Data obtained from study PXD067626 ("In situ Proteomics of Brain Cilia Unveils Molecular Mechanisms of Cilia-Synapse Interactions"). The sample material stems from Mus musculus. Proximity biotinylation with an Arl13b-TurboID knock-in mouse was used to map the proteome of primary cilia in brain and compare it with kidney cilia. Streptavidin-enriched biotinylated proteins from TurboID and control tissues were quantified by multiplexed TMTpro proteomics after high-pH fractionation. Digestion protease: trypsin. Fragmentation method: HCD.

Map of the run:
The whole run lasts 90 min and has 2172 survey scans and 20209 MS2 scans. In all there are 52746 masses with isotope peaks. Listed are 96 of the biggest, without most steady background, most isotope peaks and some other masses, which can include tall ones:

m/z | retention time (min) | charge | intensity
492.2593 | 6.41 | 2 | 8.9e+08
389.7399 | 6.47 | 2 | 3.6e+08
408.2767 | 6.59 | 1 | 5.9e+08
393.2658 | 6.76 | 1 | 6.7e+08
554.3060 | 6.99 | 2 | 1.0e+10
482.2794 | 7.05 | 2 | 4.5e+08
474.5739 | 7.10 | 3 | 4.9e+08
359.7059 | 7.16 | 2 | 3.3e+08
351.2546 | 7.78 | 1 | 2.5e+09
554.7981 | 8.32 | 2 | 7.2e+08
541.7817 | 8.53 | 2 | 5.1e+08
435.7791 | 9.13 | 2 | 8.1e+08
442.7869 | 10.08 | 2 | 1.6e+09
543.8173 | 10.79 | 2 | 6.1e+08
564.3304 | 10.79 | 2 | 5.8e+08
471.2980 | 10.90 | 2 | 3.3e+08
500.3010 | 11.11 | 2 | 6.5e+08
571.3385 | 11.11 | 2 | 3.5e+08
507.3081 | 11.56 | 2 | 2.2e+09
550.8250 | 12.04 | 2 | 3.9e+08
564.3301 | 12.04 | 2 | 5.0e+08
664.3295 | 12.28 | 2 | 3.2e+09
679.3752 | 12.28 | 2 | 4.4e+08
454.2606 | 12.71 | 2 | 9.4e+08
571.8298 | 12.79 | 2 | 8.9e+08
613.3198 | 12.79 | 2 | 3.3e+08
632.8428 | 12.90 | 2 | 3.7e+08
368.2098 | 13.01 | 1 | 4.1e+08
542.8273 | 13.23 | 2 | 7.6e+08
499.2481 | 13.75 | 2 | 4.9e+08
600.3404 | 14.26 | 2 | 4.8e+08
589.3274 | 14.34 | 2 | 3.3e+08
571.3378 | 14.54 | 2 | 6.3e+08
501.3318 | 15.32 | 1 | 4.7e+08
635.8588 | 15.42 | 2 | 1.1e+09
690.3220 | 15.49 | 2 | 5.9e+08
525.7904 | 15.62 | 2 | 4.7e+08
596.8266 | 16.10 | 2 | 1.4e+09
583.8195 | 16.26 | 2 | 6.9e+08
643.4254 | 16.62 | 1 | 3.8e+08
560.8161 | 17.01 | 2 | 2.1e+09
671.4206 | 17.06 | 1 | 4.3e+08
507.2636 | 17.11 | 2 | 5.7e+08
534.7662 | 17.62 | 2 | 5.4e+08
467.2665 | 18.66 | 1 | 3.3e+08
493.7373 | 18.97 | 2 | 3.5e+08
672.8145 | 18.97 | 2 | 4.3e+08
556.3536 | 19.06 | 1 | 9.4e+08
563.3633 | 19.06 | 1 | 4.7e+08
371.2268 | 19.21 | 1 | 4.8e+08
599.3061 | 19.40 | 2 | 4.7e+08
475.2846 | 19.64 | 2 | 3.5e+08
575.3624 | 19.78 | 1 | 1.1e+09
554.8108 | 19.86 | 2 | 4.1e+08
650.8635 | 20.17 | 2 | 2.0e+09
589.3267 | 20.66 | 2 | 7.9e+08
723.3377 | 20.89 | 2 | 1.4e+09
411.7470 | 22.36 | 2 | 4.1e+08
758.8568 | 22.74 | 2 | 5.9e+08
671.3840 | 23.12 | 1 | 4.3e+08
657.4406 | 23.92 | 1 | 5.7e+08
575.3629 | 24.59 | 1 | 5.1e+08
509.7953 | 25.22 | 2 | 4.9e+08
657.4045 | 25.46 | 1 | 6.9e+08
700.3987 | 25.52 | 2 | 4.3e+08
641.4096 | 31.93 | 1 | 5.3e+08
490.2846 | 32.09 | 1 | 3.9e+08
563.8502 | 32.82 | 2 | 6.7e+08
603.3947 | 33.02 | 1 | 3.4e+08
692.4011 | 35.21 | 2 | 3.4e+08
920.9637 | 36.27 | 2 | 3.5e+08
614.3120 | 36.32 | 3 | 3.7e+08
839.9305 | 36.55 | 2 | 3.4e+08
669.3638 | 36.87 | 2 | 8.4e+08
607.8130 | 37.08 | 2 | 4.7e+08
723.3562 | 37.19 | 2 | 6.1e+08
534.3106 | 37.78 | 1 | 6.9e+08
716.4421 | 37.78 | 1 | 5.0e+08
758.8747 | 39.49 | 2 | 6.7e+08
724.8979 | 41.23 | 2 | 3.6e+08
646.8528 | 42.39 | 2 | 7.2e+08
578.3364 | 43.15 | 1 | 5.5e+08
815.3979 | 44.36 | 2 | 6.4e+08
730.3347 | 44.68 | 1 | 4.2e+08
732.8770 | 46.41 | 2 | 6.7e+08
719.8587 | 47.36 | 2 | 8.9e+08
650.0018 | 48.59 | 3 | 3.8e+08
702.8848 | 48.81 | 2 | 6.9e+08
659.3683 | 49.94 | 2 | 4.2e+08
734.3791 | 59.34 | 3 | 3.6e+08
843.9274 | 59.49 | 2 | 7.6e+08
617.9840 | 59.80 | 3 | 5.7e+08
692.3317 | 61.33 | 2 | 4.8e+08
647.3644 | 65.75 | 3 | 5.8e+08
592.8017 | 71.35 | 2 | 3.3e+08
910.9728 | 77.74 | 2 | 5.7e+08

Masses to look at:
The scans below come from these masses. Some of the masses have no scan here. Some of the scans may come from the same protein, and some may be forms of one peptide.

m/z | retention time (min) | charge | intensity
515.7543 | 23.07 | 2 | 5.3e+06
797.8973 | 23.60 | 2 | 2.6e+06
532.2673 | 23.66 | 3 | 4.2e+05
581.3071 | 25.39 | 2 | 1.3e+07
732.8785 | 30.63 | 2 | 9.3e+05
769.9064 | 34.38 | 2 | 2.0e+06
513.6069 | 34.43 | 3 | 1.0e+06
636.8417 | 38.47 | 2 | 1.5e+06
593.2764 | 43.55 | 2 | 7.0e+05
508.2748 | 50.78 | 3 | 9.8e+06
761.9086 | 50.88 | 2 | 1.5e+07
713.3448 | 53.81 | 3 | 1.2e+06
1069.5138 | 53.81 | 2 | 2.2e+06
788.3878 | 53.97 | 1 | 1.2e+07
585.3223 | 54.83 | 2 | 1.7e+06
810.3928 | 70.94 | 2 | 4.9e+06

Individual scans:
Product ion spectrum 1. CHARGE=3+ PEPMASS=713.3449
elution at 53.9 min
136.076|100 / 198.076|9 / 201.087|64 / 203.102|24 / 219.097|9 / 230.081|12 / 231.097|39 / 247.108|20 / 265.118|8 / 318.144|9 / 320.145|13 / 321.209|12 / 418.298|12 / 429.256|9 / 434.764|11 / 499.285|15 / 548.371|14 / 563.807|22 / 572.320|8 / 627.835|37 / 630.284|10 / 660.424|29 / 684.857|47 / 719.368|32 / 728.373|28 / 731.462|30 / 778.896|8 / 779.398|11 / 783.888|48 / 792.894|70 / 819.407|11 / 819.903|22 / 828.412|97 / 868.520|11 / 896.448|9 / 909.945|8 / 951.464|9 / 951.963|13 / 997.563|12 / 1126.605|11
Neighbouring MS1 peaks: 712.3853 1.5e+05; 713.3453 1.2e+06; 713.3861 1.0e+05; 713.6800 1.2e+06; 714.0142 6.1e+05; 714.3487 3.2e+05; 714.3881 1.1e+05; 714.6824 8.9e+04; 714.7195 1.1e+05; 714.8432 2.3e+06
Match: [+304.2071]-LLEAHEEQNSEAYTEA (near certain, 99%)
Protein: Beta-soluble NSF attachment protein (Napb, P28663)
Fragment annotation:
136.076|100 <imm. Y> / 198.076|9 <none> / 201.087|64 <y2-H2O+> / 203.102|24 <internal-TE-CO> / 219.097|9 <y2+> / 230.081|12 <none> / 231.097|39 <internal-TE> / 247.108|20 <internal-YT-H2O> / 265.118|8 <internal-YT> / 318.144|9 <none> / 320.145|13 <y3+> / 321.209|12 <none> / 418.298|12 <b1+> / 429.256|9 <none> / 434.764|11 <b5++> / 499.285|15 <b6++> / 548.371|14 <none> / 563.807|22 <b7++> / 572.320|8 <none> / 627.835|37 <b8++> / 630.284|10 <none> / 660.424|29 <b3+> / 684.857|47 <b9++> / 719.368|32 <b10-H2O++> / 728.373|28 <b10++> / 731.462|30 <b4+> / 778.896|8 <none> / 779.398|11 <none> / 783.888|48 <b11-H2O++> / 792.894|70 <b11++> / 819.407|11 <b12-H2O++> / 819.903|22 <b12-NH3++> / 828.412|97 <b12++> / 868.520|11 <b5+> / 896.448|9 <none> / 909.945|8 <b13++> / 951.464|9 <b14-H2O++> / 951.963|13 <b14-NH3++> / 997.563|12 <b6+> / 1126.605|11 <b7+>

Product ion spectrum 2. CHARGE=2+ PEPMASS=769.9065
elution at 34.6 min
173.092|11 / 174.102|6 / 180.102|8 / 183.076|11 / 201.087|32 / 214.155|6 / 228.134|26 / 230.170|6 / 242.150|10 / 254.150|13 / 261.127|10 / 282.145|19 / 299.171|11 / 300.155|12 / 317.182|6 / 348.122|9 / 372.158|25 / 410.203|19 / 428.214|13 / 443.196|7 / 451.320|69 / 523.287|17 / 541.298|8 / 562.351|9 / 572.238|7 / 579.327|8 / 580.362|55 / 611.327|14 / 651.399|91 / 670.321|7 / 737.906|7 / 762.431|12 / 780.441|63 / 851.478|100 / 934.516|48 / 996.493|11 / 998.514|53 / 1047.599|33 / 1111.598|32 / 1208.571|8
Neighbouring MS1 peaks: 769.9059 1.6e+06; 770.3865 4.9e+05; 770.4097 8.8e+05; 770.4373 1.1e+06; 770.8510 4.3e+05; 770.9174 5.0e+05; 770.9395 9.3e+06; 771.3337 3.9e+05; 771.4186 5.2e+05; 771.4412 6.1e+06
Match: EAVQLM[+15.9949]AEAEK[+304.2071] (near certain, 99%)
Protein: Beta-soluble NSF attachment protein (Napb, P28663)
Fragment annotation:
173.092|11 <a2+> / 174.102|6 <none> / 180.102|8 <none> / 183.076|11 <b2-H2O+> / 201.087|32 <b2+> / 214.155|6 <internal-QL-CO> / 228.134|26 <internal-VQ> / 230.170|6 <none> / 242.150|10 <internal-QL> / 254.150|13 <none> / 261.127|10 <internal-LM[+15.9949]> / 282.145|19 <b3-H2O+> / 299.171|11 <internal-AVQ> / 300.155|12 <b3+> / 317.182|6 <none> / 348.122|9 <internal-M[+15.9949]AE> / 372.158|25 <none> / 410.203|19 <b4-H2O+> / 428.214|13 <b4+> / 443.196|7 <none> / 451.320|69 <y1+> / 523.287|17 <b5-H2O+> / 541.298|8 <b5+> / 562.351|9 <y2-H2O+> / 572.238|7 <none> / 579.327|8 <none> / 580.362|55 <y2+> / 611.327|14 <y8-H2O++> / 651.399|91 <y3+> / 670.321|7 <b6-H2O+> / 737.906|7 <prec-CH4SO++> / 762.431|12 <y4-H2O+> / 780.441|63 <y4+> / 851.478|100 <y5+> / 934.516|48 <y6-CH4SO+> / 996.493|11 <none> / 998.514|53 <y6+> / 1047.599|33 <y7-CH4SO+> / 1111.598|32 <y7+> / 1208.571|8 <none>

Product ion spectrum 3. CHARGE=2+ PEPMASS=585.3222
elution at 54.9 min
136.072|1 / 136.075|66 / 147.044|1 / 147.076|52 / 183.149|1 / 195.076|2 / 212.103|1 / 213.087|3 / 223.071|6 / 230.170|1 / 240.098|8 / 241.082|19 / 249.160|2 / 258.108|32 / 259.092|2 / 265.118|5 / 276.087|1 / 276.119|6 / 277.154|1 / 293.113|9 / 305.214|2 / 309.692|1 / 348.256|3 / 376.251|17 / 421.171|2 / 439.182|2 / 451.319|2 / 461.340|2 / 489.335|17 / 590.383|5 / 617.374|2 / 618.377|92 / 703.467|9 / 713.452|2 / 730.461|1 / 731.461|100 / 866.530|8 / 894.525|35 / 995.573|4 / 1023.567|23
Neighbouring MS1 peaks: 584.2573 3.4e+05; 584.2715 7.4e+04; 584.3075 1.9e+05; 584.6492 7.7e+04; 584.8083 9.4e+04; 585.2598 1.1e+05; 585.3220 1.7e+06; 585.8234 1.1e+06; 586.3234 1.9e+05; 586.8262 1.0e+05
Match: [+304.2071]-AIEIYEQ (very likely, 85%); alternatively [+304.2071]-ALELYEQ (long shot, 15%)
I/L variants: identical fragment masses.
Protein: Beta-soluble NSF attachment protein (Napb, P28663) (or a close relative)
Fragment annotation for the first candidate:
136.072|1 <none> / 136.075|66 <imm. Y> / 147.044|1 <none> / 147.076|52 <y1+> / 183.149|1 <none> / 195.076|2 <none> / 212.103|1 <none> / 213.087|3 <none> / 223.071|6 <none> / 230.170|1 <none> / 240.098|8 <none> / 241.082|19 <none> / 249.160|2 <internal-IY-CO> / 258.108|32 <y2-H2O+> / 259.092|2 <y2-NH3+> / 265.118|5 <internal-YE-CO> / 276.087|1 <none> / 276.119|6 <y2+> / 277.154|1 <internal-IY> / 293.113|9 <internal-YE> / 305.214|2 <intact tag> / 309.692|1 <none> / 348.256|3 <a1+> / 376.251|17 <b1+> / 421.171|2 <y3-H2O+> / 439.182|2 <y3+> / 451.319|2 <none> / 461.340|2 <a2+> / 489.335|17 <b2+> / 590.383|5 <a3+> / 617.374|2 <none> / 618.377|92 <b3+> / 703.467|9 <a4+> / 713.452|2 <b4-H2O+> / 730.461|1 <none> / 731.461|100 <b4+> / 866.530|8 <a5+> / 894.525|35 <b5+> / 995.573|4 <a6+> / 1023.567|23 <b6+>

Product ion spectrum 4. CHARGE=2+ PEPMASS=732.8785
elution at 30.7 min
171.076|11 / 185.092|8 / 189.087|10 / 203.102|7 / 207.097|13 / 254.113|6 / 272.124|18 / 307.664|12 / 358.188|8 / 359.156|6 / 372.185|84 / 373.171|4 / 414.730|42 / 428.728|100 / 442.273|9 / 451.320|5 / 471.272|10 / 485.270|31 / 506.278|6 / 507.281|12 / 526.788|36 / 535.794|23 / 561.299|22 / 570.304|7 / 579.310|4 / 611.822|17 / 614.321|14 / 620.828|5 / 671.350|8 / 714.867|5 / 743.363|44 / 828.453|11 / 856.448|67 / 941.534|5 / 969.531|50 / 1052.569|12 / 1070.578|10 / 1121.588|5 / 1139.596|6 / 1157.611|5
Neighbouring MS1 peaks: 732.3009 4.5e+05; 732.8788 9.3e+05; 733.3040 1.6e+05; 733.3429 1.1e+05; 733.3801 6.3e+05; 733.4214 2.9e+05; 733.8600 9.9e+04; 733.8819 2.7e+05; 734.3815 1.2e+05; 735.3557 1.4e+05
Match: [+304.2071]-HGDEIITSTTS (near certain, 99%)
Protein: Pre-mRNA-processing-splicing factor 8 (Prpf8, Q99PV0)
Fragment annotation:
171.076|11 <none> / 185.092|8 <internal-TT-H2O> / 189.087|10 <y2-H2O+> / 203.102|7 <internal-TT> / 207.097|13 <y2+> / 254.113|6 <none> / 272.124|18 <none> / 307.664|12 <none> / 358.188|8 <none> / 359.156|6 <none> / 372.185|84 <none> / 373.171|4 <none> / 414.730|42 <none> / 428.728|100 <b5++> / 442.273|9 <b1+> / 451.320|5 <none> / 471.272|10 <none> / 485.270|31 <b6++> / 506.278|6 <none> / 507.281|12 <none> / 526.788|36 <b7-H2O++> / 535.794|23 <b7++> / 561.299|22 <none> / 570.304|7 <b8-H2O++> / 579.310|4 <b8++> / 611.822|17 <none> / 614.321|14 <b3+> / 620.828|5 <b9-H2O++> / 671.350|8 <b10-H2O++> / 714.867|5 <none> / 743.363|44 <b4+> / 828.453|11 <a5+> / 856.448|67 <b5+> / 941.534|5 <a6+> / 969.531|50 <b6+> / 1052.569|12 <b7-H2O+> / 1070.578|10 <b7+> / 1121.588|5 <none> / 1139.596|6 <b8-H2O+> / 1157.611|5 <b8+>

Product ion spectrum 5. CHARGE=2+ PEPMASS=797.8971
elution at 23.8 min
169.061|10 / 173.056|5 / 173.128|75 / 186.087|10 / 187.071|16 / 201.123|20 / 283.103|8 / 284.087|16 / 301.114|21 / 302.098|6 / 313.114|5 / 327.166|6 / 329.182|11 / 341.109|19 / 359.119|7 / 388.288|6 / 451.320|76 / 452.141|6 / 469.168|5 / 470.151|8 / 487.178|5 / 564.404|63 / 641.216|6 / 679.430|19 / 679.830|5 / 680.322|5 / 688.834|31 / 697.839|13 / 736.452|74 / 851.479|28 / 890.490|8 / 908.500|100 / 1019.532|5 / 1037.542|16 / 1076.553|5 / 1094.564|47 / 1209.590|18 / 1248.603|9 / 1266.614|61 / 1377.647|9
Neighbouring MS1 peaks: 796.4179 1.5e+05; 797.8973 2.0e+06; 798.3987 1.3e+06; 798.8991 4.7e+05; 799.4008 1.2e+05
Match: SIQGDGEGDGDLK[+304.2071] (near certain, 99%)
Protein: Beta-soluble NSF attachment protein (Napb, P28663)
Fragment annotation:
169.061|10 <internal-GE-H2O> / 173.056|5 <internal-GD> / 173.128|75 <a2+> / 186.087|10 <internal-QG> / 187.071|16 <internal-GE> / 201.123|20 <b2+> / 283.103|8 <none> / 284.087|16 <internal-DGE-H2O> / 301.114|21 <internal-QGD> / 302.098|6 <internal-DGE> / 313.114|5 <none> / 327.166|6 <none> / 329.182|11 <b3+> / 341.109|19 <none> / 359.119|7 <internal-GDGE> / 388.288|6 <none> / 451.320|76 <y1+> / 452.141|6 <none> / 469.168|5 <none> / 470.151|8 <none> / 487.178|5 <none> / 564.404|63 <y2+> / 641.216|6 <none> / 679.430|19 <y3+> / 679.830|5 <none> / 680.322|5 <none> / 688.834|31 <y11-H2O++> / 697.839|13 <y11++> / 736.452|74 <y4+> / 851.479|28 <y5+> / 890.490|8 <y6-H2O+> / 908.500|100 <y6+> / 1019.532|5 <y7-H2O+> / 1037.542|16 <y7+> / 1076.553|5 <y8-H2O+> / 1094.564|47 <y8+> / 1209.590|18 <y9+> / 1248.603|9 <y10-H2O+> / 1266.614|61 <y10+> / 1377.647|9 <y11-NH3+>

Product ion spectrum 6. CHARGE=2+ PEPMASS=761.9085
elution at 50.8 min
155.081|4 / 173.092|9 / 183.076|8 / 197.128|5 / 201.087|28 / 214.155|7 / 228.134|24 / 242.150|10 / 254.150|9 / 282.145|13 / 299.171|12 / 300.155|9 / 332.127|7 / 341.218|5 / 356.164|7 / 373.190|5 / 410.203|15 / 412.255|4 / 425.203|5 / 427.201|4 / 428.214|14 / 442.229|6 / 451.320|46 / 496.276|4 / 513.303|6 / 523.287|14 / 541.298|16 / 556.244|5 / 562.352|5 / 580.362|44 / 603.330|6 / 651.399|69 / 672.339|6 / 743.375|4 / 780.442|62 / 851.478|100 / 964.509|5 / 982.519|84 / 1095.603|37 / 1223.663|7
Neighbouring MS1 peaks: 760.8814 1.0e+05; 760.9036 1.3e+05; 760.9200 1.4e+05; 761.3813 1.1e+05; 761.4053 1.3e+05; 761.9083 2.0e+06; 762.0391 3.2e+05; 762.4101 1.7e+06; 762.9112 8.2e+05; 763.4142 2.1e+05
Relative to scan 2, this peptide measures about 16.00 Da lighter. Shared peaks include that scan's b3+, b4+, b5+, y1+, y2+, y3+, y4+ and y5+. Moved by the same mass: that scan's y6+ to 982.519, y7+ to 1095.603.
Match: EAVQLMAEAEK[+304.2071] (near certain, 99%)
Protein: Beta-soluble NSF attachment protein (Napb, P28663)
Fragment annotation:
155.081|4 <none> / 173.092|9 <a2+> / 183.076|8 <b2-H2O+> / 197.128|5 <none> / 201.087|28 <b2+> / 214.155|7 <internal-QL-CO> / 228.134|24 <internal-VQ> / 242.150|10 <internal-QL> / 254.150|9 <none> / 282.145|13 <b3-H2O+> / 299.171|12 <internal-AVQ> / 300.155|9 <b3+> / 332.127|7 <internal-MAE> / 341.218|5 <internal-VQL> / 356.164|7 <none> / 373.190|5 <internal-QLM> / 410.203|15 <b4-H2O+> / 412.255|4 <internal-AVQL> / 425.203|5 <none> / 427.201|4 <none> / 428.214|14 <b4+> / 442.229|6 <none> / 451.320|46 <y1+> / 496.276|4 <none> / 513.303|6 <a5+> / 523.287|14 <b5-H2O+> / 541.298|16 <b5+> / 556.244|5 <none> / 562.352|5 <y2-H2O+> / 580.362|44 <y2+> / 603.330|6 <y8-H2O++> / 651.399|69 <y3+> / 672.339|6 <b6+> / 743.375|4 <b7+> / 780.442|62 <y4+> / 851.478|100 <y5+> / 964.509|5 <y6-H2O+> / 982.519|84 <y6+> / 1095.603|37 <y7+> / 1223.663|7 <y8+>

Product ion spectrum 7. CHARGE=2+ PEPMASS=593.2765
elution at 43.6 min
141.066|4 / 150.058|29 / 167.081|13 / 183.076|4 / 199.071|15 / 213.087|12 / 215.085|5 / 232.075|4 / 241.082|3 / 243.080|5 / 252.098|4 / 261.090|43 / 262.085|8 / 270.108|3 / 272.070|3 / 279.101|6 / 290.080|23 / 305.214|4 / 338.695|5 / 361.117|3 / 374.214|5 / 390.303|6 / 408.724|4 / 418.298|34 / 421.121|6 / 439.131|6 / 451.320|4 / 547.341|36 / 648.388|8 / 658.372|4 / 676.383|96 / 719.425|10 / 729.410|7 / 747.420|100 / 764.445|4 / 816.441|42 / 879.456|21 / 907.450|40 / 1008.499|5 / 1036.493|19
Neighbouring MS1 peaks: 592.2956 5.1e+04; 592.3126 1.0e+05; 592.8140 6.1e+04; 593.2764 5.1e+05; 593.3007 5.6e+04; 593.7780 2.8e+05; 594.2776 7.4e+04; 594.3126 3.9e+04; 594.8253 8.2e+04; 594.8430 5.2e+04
Match: [+304.2071]-IEEAC[+57.0215]EM (near certain, 99%)
Protein: Beta-soluble NSF attachment protein (Napb, P28663)
Fragment annotation:
141.066|4 <none> / 150.058|29 <y1+> / 167.081|13 <none> / 183.076|4 <none> / 199.071|15 <none> / 213.087|12 <none> / 215.085|5 <none> / 232.075|4 <internal-AC[+57.0215]> / 241.082|3 <none> / 243.080|5 <none> / 252.098|4 <none> / 261.090|43 <y2-H2O+> / 262.085|8 <internal-C[+57.0215]E-CO> / 270.108|3 <none> / 272.070|3 <internal-C[+57.0215]E-H2O> / 279.101|6 <y2+> / 290.080|23 <internal-C[+57.0215]E> / 305.214|4 <intact tag> / 338.695|5 <none> / 361.117|3 <internal-EAC[+57.0215]> / 374.214|5 <none> / 390.303|6 <a1+> / 408.724|4 <none> / 418.298|34 <b1+> / 421.121|6 <y3-H2O+> / 439.131|6 <y3+> / 451.320|4 <none> / 547.341|36 <b2+> / 648.388|8 <a3+> / 658.372|4 <b3-H2O+> / 676.383|96 <b3+> / 719.425|10 <a4+> / 729.410|7 <b4-H2O+> / 747.420|100 <b4+> / 764.445|4 <none> / 816.441|42 <none> / 879.456|21 <a5+> / 907.450|40 <b5+> / 1008.499|5 <a6+> / 1036.493|19 <b6+>

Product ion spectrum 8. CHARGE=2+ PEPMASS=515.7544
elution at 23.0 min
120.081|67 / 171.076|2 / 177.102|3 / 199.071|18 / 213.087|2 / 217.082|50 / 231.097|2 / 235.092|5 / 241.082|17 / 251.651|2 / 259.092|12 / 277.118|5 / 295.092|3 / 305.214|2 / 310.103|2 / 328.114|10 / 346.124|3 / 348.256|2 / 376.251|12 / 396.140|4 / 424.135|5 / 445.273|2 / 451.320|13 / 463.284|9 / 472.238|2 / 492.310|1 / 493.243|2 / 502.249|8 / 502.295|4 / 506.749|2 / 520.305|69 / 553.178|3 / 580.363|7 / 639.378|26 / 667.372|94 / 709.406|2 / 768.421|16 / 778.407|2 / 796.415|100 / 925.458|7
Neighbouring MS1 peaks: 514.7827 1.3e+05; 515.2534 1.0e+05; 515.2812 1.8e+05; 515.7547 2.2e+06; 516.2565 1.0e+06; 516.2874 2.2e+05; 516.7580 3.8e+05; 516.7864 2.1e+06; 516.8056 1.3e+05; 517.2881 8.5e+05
Match: [+304.2071]-ASGFEES (near certain, 99%)
Protein: Pre-mRNA-processing-splicing factor 8 (Prpf8, Q99PV0)
Fragment annotation:
120.081|67 <imm. F> / 171.076|2 <none> / 177.102|3 <none> / 199.071|18 <none> / 213.087|2 <none> / 217.082|50 <y2-H2O+> / 231.097|2 <internal-EE-CO> / 235.092|5 <y2+> / 241.082|17 <internal-EE-H2O> / 251.651|2 <none> / 259.092|12 <internal-EE> / 277.118|5 <internal-FE> / 295.092|3 <none> / 305.214|2 <intact tag> / 310.103|2 <none> / 328.114|10 <none> / 346.124|3 <y3-H2O+> / 348.256|2 <a1+> / 376.251|12 <b1+> / 396.140|4 <none> / 424.135|5 <none> / 445.273|2 <b2-H2O+> / 451.320|13 <none> / 463.284|9 <b2+> / 472.238|2 <none> / 492.310|1 <a3+> / 493.243|2 <none> / 502.249|8 <none> / 502.295|4 <b3-H2O+> / 506.749|2 <prec-H2O++> / 520.305|69 <b3+> / 553.178|3 <none> / 580.363|7 <none> / 639.378|26 <a4+> / 667.372|94 <b4+> / 709.406|2 <none> / 768.421|16 <a5+> / 778.407|2 <b5-H2O+> / 796.415|100 <b5+> / 925.458|7 <b6+>

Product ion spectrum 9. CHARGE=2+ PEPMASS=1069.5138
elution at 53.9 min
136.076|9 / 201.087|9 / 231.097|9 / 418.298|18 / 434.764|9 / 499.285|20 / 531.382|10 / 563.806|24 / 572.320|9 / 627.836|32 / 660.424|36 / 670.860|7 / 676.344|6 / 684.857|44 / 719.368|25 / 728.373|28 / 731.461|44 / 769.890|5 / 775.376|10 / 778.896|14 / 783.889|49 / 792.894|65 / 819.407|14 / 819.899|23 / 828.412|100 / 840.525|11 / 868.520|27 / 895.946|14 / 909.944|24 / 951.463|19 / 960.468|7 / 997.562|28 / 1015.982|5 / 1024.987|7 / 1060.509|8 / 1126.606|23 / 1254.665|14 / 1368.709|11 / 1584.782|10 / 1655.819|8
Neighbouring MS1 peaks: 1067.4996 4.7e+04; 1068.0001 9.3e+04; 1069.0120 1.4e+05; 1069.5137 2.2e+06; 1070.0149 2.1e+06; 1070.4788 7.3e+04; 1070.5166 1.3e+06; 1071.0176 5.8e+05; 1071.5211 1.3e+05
The same neutral mass as scan 1, at another charge and at about the same time. Recurring here: scan 1's b6+, b7+, b8++, b9++, b10++, b11++, b12++ and b13++.
Match: [+304.2071]-LLEAHEEQNSEAYTEA (near certain, 99%)
Protein: Beta-soluble NSF attachment protein (Napb, P28663)
Fragment annotation:
136.076|9 <imm. Y> / 201.087|9 <y2-H2O+> / 231.097|9 <internal-TE> / 418.298|18 <b1+> / 434.764|9 <none> / 499.285|20 <none> / 531.382|10 <b2+> / 563.806|24 <none> / 572.320|9 <none> / 627.836|32 <b8++> / 660.424|36 <b3+> / 670.860|7 <none> / 676.344|6 <b9-NH3++> / 684.857|44 <b9++> / 719.368|25 <b10-H2O++> / 728.373|28 <b10++> / 731.461|44 <b4+> / 769.890|5 <none> / 775.376|10 <none> / 778.896|14 <none> / 783.889|49 <b11-H2O++> / 792.894|65 <b11++> / 819.407|14 <b12-H2O++> / 819.899|23 <b12-NH3++> / 828.412|100 <b12++> / 840.525|11 <a5+> / 868.520|27 <b5+> / 895.946|14 <none> / 909.944|24 <b13++> / 951.463|19 <b14-H2O++> / 960.468|7 <b14++> / 997.562|28 <b6+> / 1015.982|5 <b15-H2O++> / 1024.987|7 <b15++> / 1060.509|8 <prec-H2O++> / 1126.606|23 <b7+> / 1254.665|14 <b8+> / 1368.709|11 <b9+> / 1584.782|10 <b11+> / 1655.819|8 <b12+>

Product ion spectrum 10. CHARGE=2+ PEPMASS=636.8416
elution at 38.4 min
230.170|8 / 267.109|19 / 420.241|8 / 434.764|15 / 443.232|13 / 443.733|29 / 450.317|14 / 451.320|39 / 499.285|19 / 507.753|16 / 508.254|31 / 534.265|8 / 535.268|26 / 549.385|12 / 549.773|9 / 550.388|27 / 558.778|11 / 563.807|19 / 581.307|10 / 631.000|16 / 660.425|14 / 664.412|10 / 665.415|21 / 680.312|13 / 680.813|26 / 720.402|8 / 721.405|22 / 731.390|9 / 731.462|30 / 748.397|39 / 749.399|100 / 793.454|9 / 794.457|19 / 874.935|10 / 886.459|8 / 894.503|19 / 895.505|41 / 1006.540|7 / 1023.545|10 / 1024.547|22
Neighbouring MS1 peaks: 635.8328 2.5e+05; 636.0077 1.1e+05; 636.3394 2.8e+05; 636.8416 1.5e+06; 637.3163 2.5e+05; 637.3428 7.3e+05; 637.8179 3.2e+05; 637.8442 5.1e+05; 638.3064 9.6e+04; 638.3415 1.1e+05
Relative to scan 1, this peptide measures about 865.34 Da lighter. Recurring here: that scan's b3+, b4+, b5++, b6++ and b7++.
Match: [+304.2071]-LLEAHEEQ (toss-up, 60%)
Protein: Beta-soluble NSF attachment protein (Napb, P28663) (or a close relative), if the peptide is right
Fragment annotation:
230.170|8 <none> / 267.109|19 <none> / 420.241|8 <none> / 434.764|15 <b5++> / 443.232|13 <none> / 443.733|29 <none> / 450.317|14 <none> / 451.320|39 <none> / 499.285|19 <b6++> / 507.753|16 <none> / 508.254|31 <none> / 534.265|8 <none> / 535.268|26 <none> / 549.385|12 <none> / 549.773|9 <none> / 550.388|27 <none> / 558.778|11 <none> / 563.807|19 <b7++> / 581.307|10 <none> / 631.000|16 <none> / 660.425|14 <b3+> / 664.412|10 <none> / 665.415|21 <none> / 680.312|13 <none> / 680.813|26 <none> / 720.402|8 <none> / 721.405|22 <none> / 731.390|9 <none> / 731.462|30 <b4+> / 748.397|39 <none> / 749.399|100 <none> / 793.454|9 <none> / 794.457|19 <none> / 874.935|10 <none> / 886.459|8 <none> / 894.503|19 <none> / 895.505|41 <none> / 1006.540|7 <none> / 1023.545|10 <none> / 1024.547|22 <none>

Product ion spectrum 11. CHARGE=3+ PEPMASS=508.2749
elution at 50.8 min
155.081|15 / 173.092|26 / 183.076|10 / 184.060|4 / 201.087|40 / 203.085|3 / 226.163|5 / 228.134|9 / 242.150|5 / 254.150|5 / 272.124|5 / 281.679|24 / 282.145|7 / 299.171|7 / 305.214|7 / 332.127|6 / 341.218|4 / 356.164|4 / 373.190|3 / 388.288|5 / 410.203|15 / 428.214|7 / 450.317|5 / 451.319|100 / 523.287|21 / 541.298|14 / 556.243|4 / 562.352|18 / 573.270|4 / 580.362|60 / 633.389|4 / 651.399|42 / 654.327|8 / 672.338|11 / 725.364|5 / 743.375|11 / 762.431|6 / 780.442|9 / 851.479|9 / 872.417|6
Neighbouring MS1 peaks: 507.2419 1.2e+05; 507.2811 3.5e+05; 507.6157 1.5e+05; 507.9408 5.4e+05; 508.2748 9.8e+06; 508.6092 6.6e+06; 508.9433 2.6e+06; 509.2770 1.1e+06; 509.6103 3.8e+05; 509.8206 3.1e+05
Same neutral mass as scan 6, in a different charge state and at about the same time. Shared peaks include that scan's b5+, b6+, b7+, y1+, y2+, y3+, y4+ and y5+.
Match: EAVQLMAEAEK[+304.2071] (near certain, 99%)
Protein: Beta-soluble NSF attachment protein (Napb, P28663)
Fragment annotation:
155.081|15 <none> / 173.092|26 <a2+> / 183.076|10 <b2-H2O+> / 184.060|4 <none> / 201.087|40 <b2+> / 203.085|3 <internal-MA> / 226.163|5 <y1++> / 228.134|9 <internal-VQ> / 242.150|5 <internal-QL> / 254.150|5 <none> / 272.124|5 <internal-AEA> / 281.679|24 <y2-H2O++> / 282.145|7 <b3-H2O+> / 299.171|7 <internal-AVQ> / 305.214|7 <intact tag> / 332.127|6 <internal-MAE> / 341.218|4 <internal-VQL> / 356.164|4 <none> / 373.190|3 <internal-QLM> / 388.288|5 <none> / 410.203|15 <b4-H2O+> / 428.214|7 <b4+> / 450.317|5 <none> / 451.319|100 <y1+> / 523.287|21 <b5-H2O+> / 541.298|14 <b5+> / 556.243|4 <none> / 562.352|18 <y2-H2O+> / 573.270|4 <none> / 580.362|60 <y2+> / 633.389|4 <y3-H2O+> / 651.399|42 <y3+> / 654.327|8 <b6-H2O+> / 672.338|11 <b6+> / 725.364|5 <b7-H2O+> / 743.375|11 <b7+> / 762.431|6 <y4-H2O+> / 780.442|9 <y4+> / 851.479|9 <y5+> / 872.417|6 <b8+>

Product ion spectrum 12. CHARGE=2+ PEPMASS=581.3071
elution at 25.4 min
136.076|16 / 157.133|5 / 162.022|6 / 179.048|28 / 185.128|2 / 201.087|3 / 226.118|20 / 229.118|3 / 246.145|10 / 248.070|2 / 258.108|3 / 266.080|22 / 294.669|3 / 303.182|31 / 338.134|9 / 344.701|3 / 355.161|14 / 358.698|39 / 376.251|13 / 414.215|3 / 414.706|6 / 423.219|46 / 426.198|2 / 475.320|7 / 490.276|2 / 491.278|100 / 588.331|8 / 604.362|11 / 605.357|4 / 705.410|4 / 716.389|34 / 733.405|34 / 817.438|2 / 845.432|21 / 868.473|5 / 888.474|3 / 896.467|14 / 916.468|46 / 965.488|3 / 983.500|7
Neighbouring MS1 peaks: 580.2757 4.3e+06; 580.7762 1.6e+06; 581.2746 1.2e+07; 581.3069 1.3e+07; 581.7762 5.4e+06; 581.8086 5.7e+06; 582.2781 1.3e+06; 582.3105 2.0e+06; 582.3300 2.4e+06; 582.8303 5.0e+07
Match: [+304.2071]-ADPQEAIN (near certain, 99%)
Protein: Beta-soluble NSF attachment protein (Napb, P28663) (or a close relative)
Fragment annotation:
136.076|16 <none> / 157.133|5 <none> / 162.022|6 <none> / 179.048|28 <none> / 185.128|2 <none> / 201.087|3 <none> / 226.118|20 <none> / 229.118|3 <y2-NH3+> / 246.145|10 <y2+> / 248.070|2 <none> / 258.108|3 <none> / 266.080|22 <none> / 294.669|3 <none> / 303.182|31 <none> / 338.134|9 <none> / 344.701|3 <none> / 355.161|14 <internal-PQE> / 358.698|39 <none> / 376.251|13 <b1+> / 414.215|3 <none> / 414.706|6 <none> / 423.219|46 <none> / 426.198|2 <internal-PQEA> / 475.320|7 <none> / 490.276|2 <none> / 491.278|100 <b2+> / 588.331|8 <b3+> / 604.362|11 <none> / 605.357|4 <none> / 705.410|4 <none> / 716.389|34 <b4+> / 733.405|34 <none> / 817.438|2 <a5+> / 845.432|21 <b5+> / 868.473|5 <none> / 888.474|3 <a6+> / 896.467|14 <none> / 916.468|46 <b6+> / 965.488|3 <none> / 983.500|7 <none>

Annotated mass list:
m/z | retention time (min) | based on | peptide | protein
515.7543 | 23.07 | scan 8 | [+304.2071]-ASGFEES | Prpf8
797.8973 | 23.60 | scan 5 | SIQGDGEGDGDLK[+304.2071] | Napb
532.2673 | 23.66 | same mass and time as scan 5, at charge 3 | SIQGDGEGDGDLK[+304.2071] | Napb
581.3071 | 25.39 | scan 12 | [+304.2071]-ADPQEAIN | Napb (or a close relative)
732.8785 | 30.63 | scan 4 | [+304.2071]-HGDEIITSTTS | Prpf8
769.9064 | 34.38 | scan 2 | EAVQLM[+15.9949]AEAEK[+304.2071] | Napb
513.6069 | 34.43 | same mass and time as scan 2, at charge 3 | EAVQLM[+15.9949]AEAEK[+304.2071] | Napb
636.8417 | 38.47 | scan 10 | [+304.2071]-LLEAHEEQ (uncertain) | Napb (or a close relative), if the peptide is right
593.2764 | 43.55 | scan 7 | [+304.2071]-IEEAC[+57.0215]EM | Napb
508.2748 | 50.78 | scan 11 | EAVQLMAEAEK[+304.2071] | Napb
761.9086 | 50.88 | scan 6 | EAVQLMAEAEK[+304.2071] | Napb
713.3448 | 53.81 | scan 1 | [+304.2071]-LLEAHEEQNSEAYTEA | Napb
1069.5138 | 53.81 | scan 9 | [+304.2071]-LLEAHEEQNSEAYTEA | Napb
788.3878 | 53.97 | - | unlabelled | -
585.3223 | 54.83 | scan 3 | [+304.2071]-AIEIYEQ | Napb (or a close relative)
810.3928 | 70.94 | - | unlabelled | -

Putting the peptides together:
- Scans 1, 2, 3, 5, 6, 7, 9, 11 and 12: 6 peptides of Beta-soluble NSF attachment protein (Napb, P28663). These scans cover residues 9-19, 38-44, 95-102, 181-187, 247-262 and 286-298 of its 298 residues. 2 of the peptides could also come from a close relative. Scan 10 may belong here too.
- Scans 4 and 8: 2 peptides of Pre-mRNA-processing-splicing factor 8 (Prpf8, Q99PV0). These scans cover residues 1506-1512 and 2050-2060 of its 2335 residues.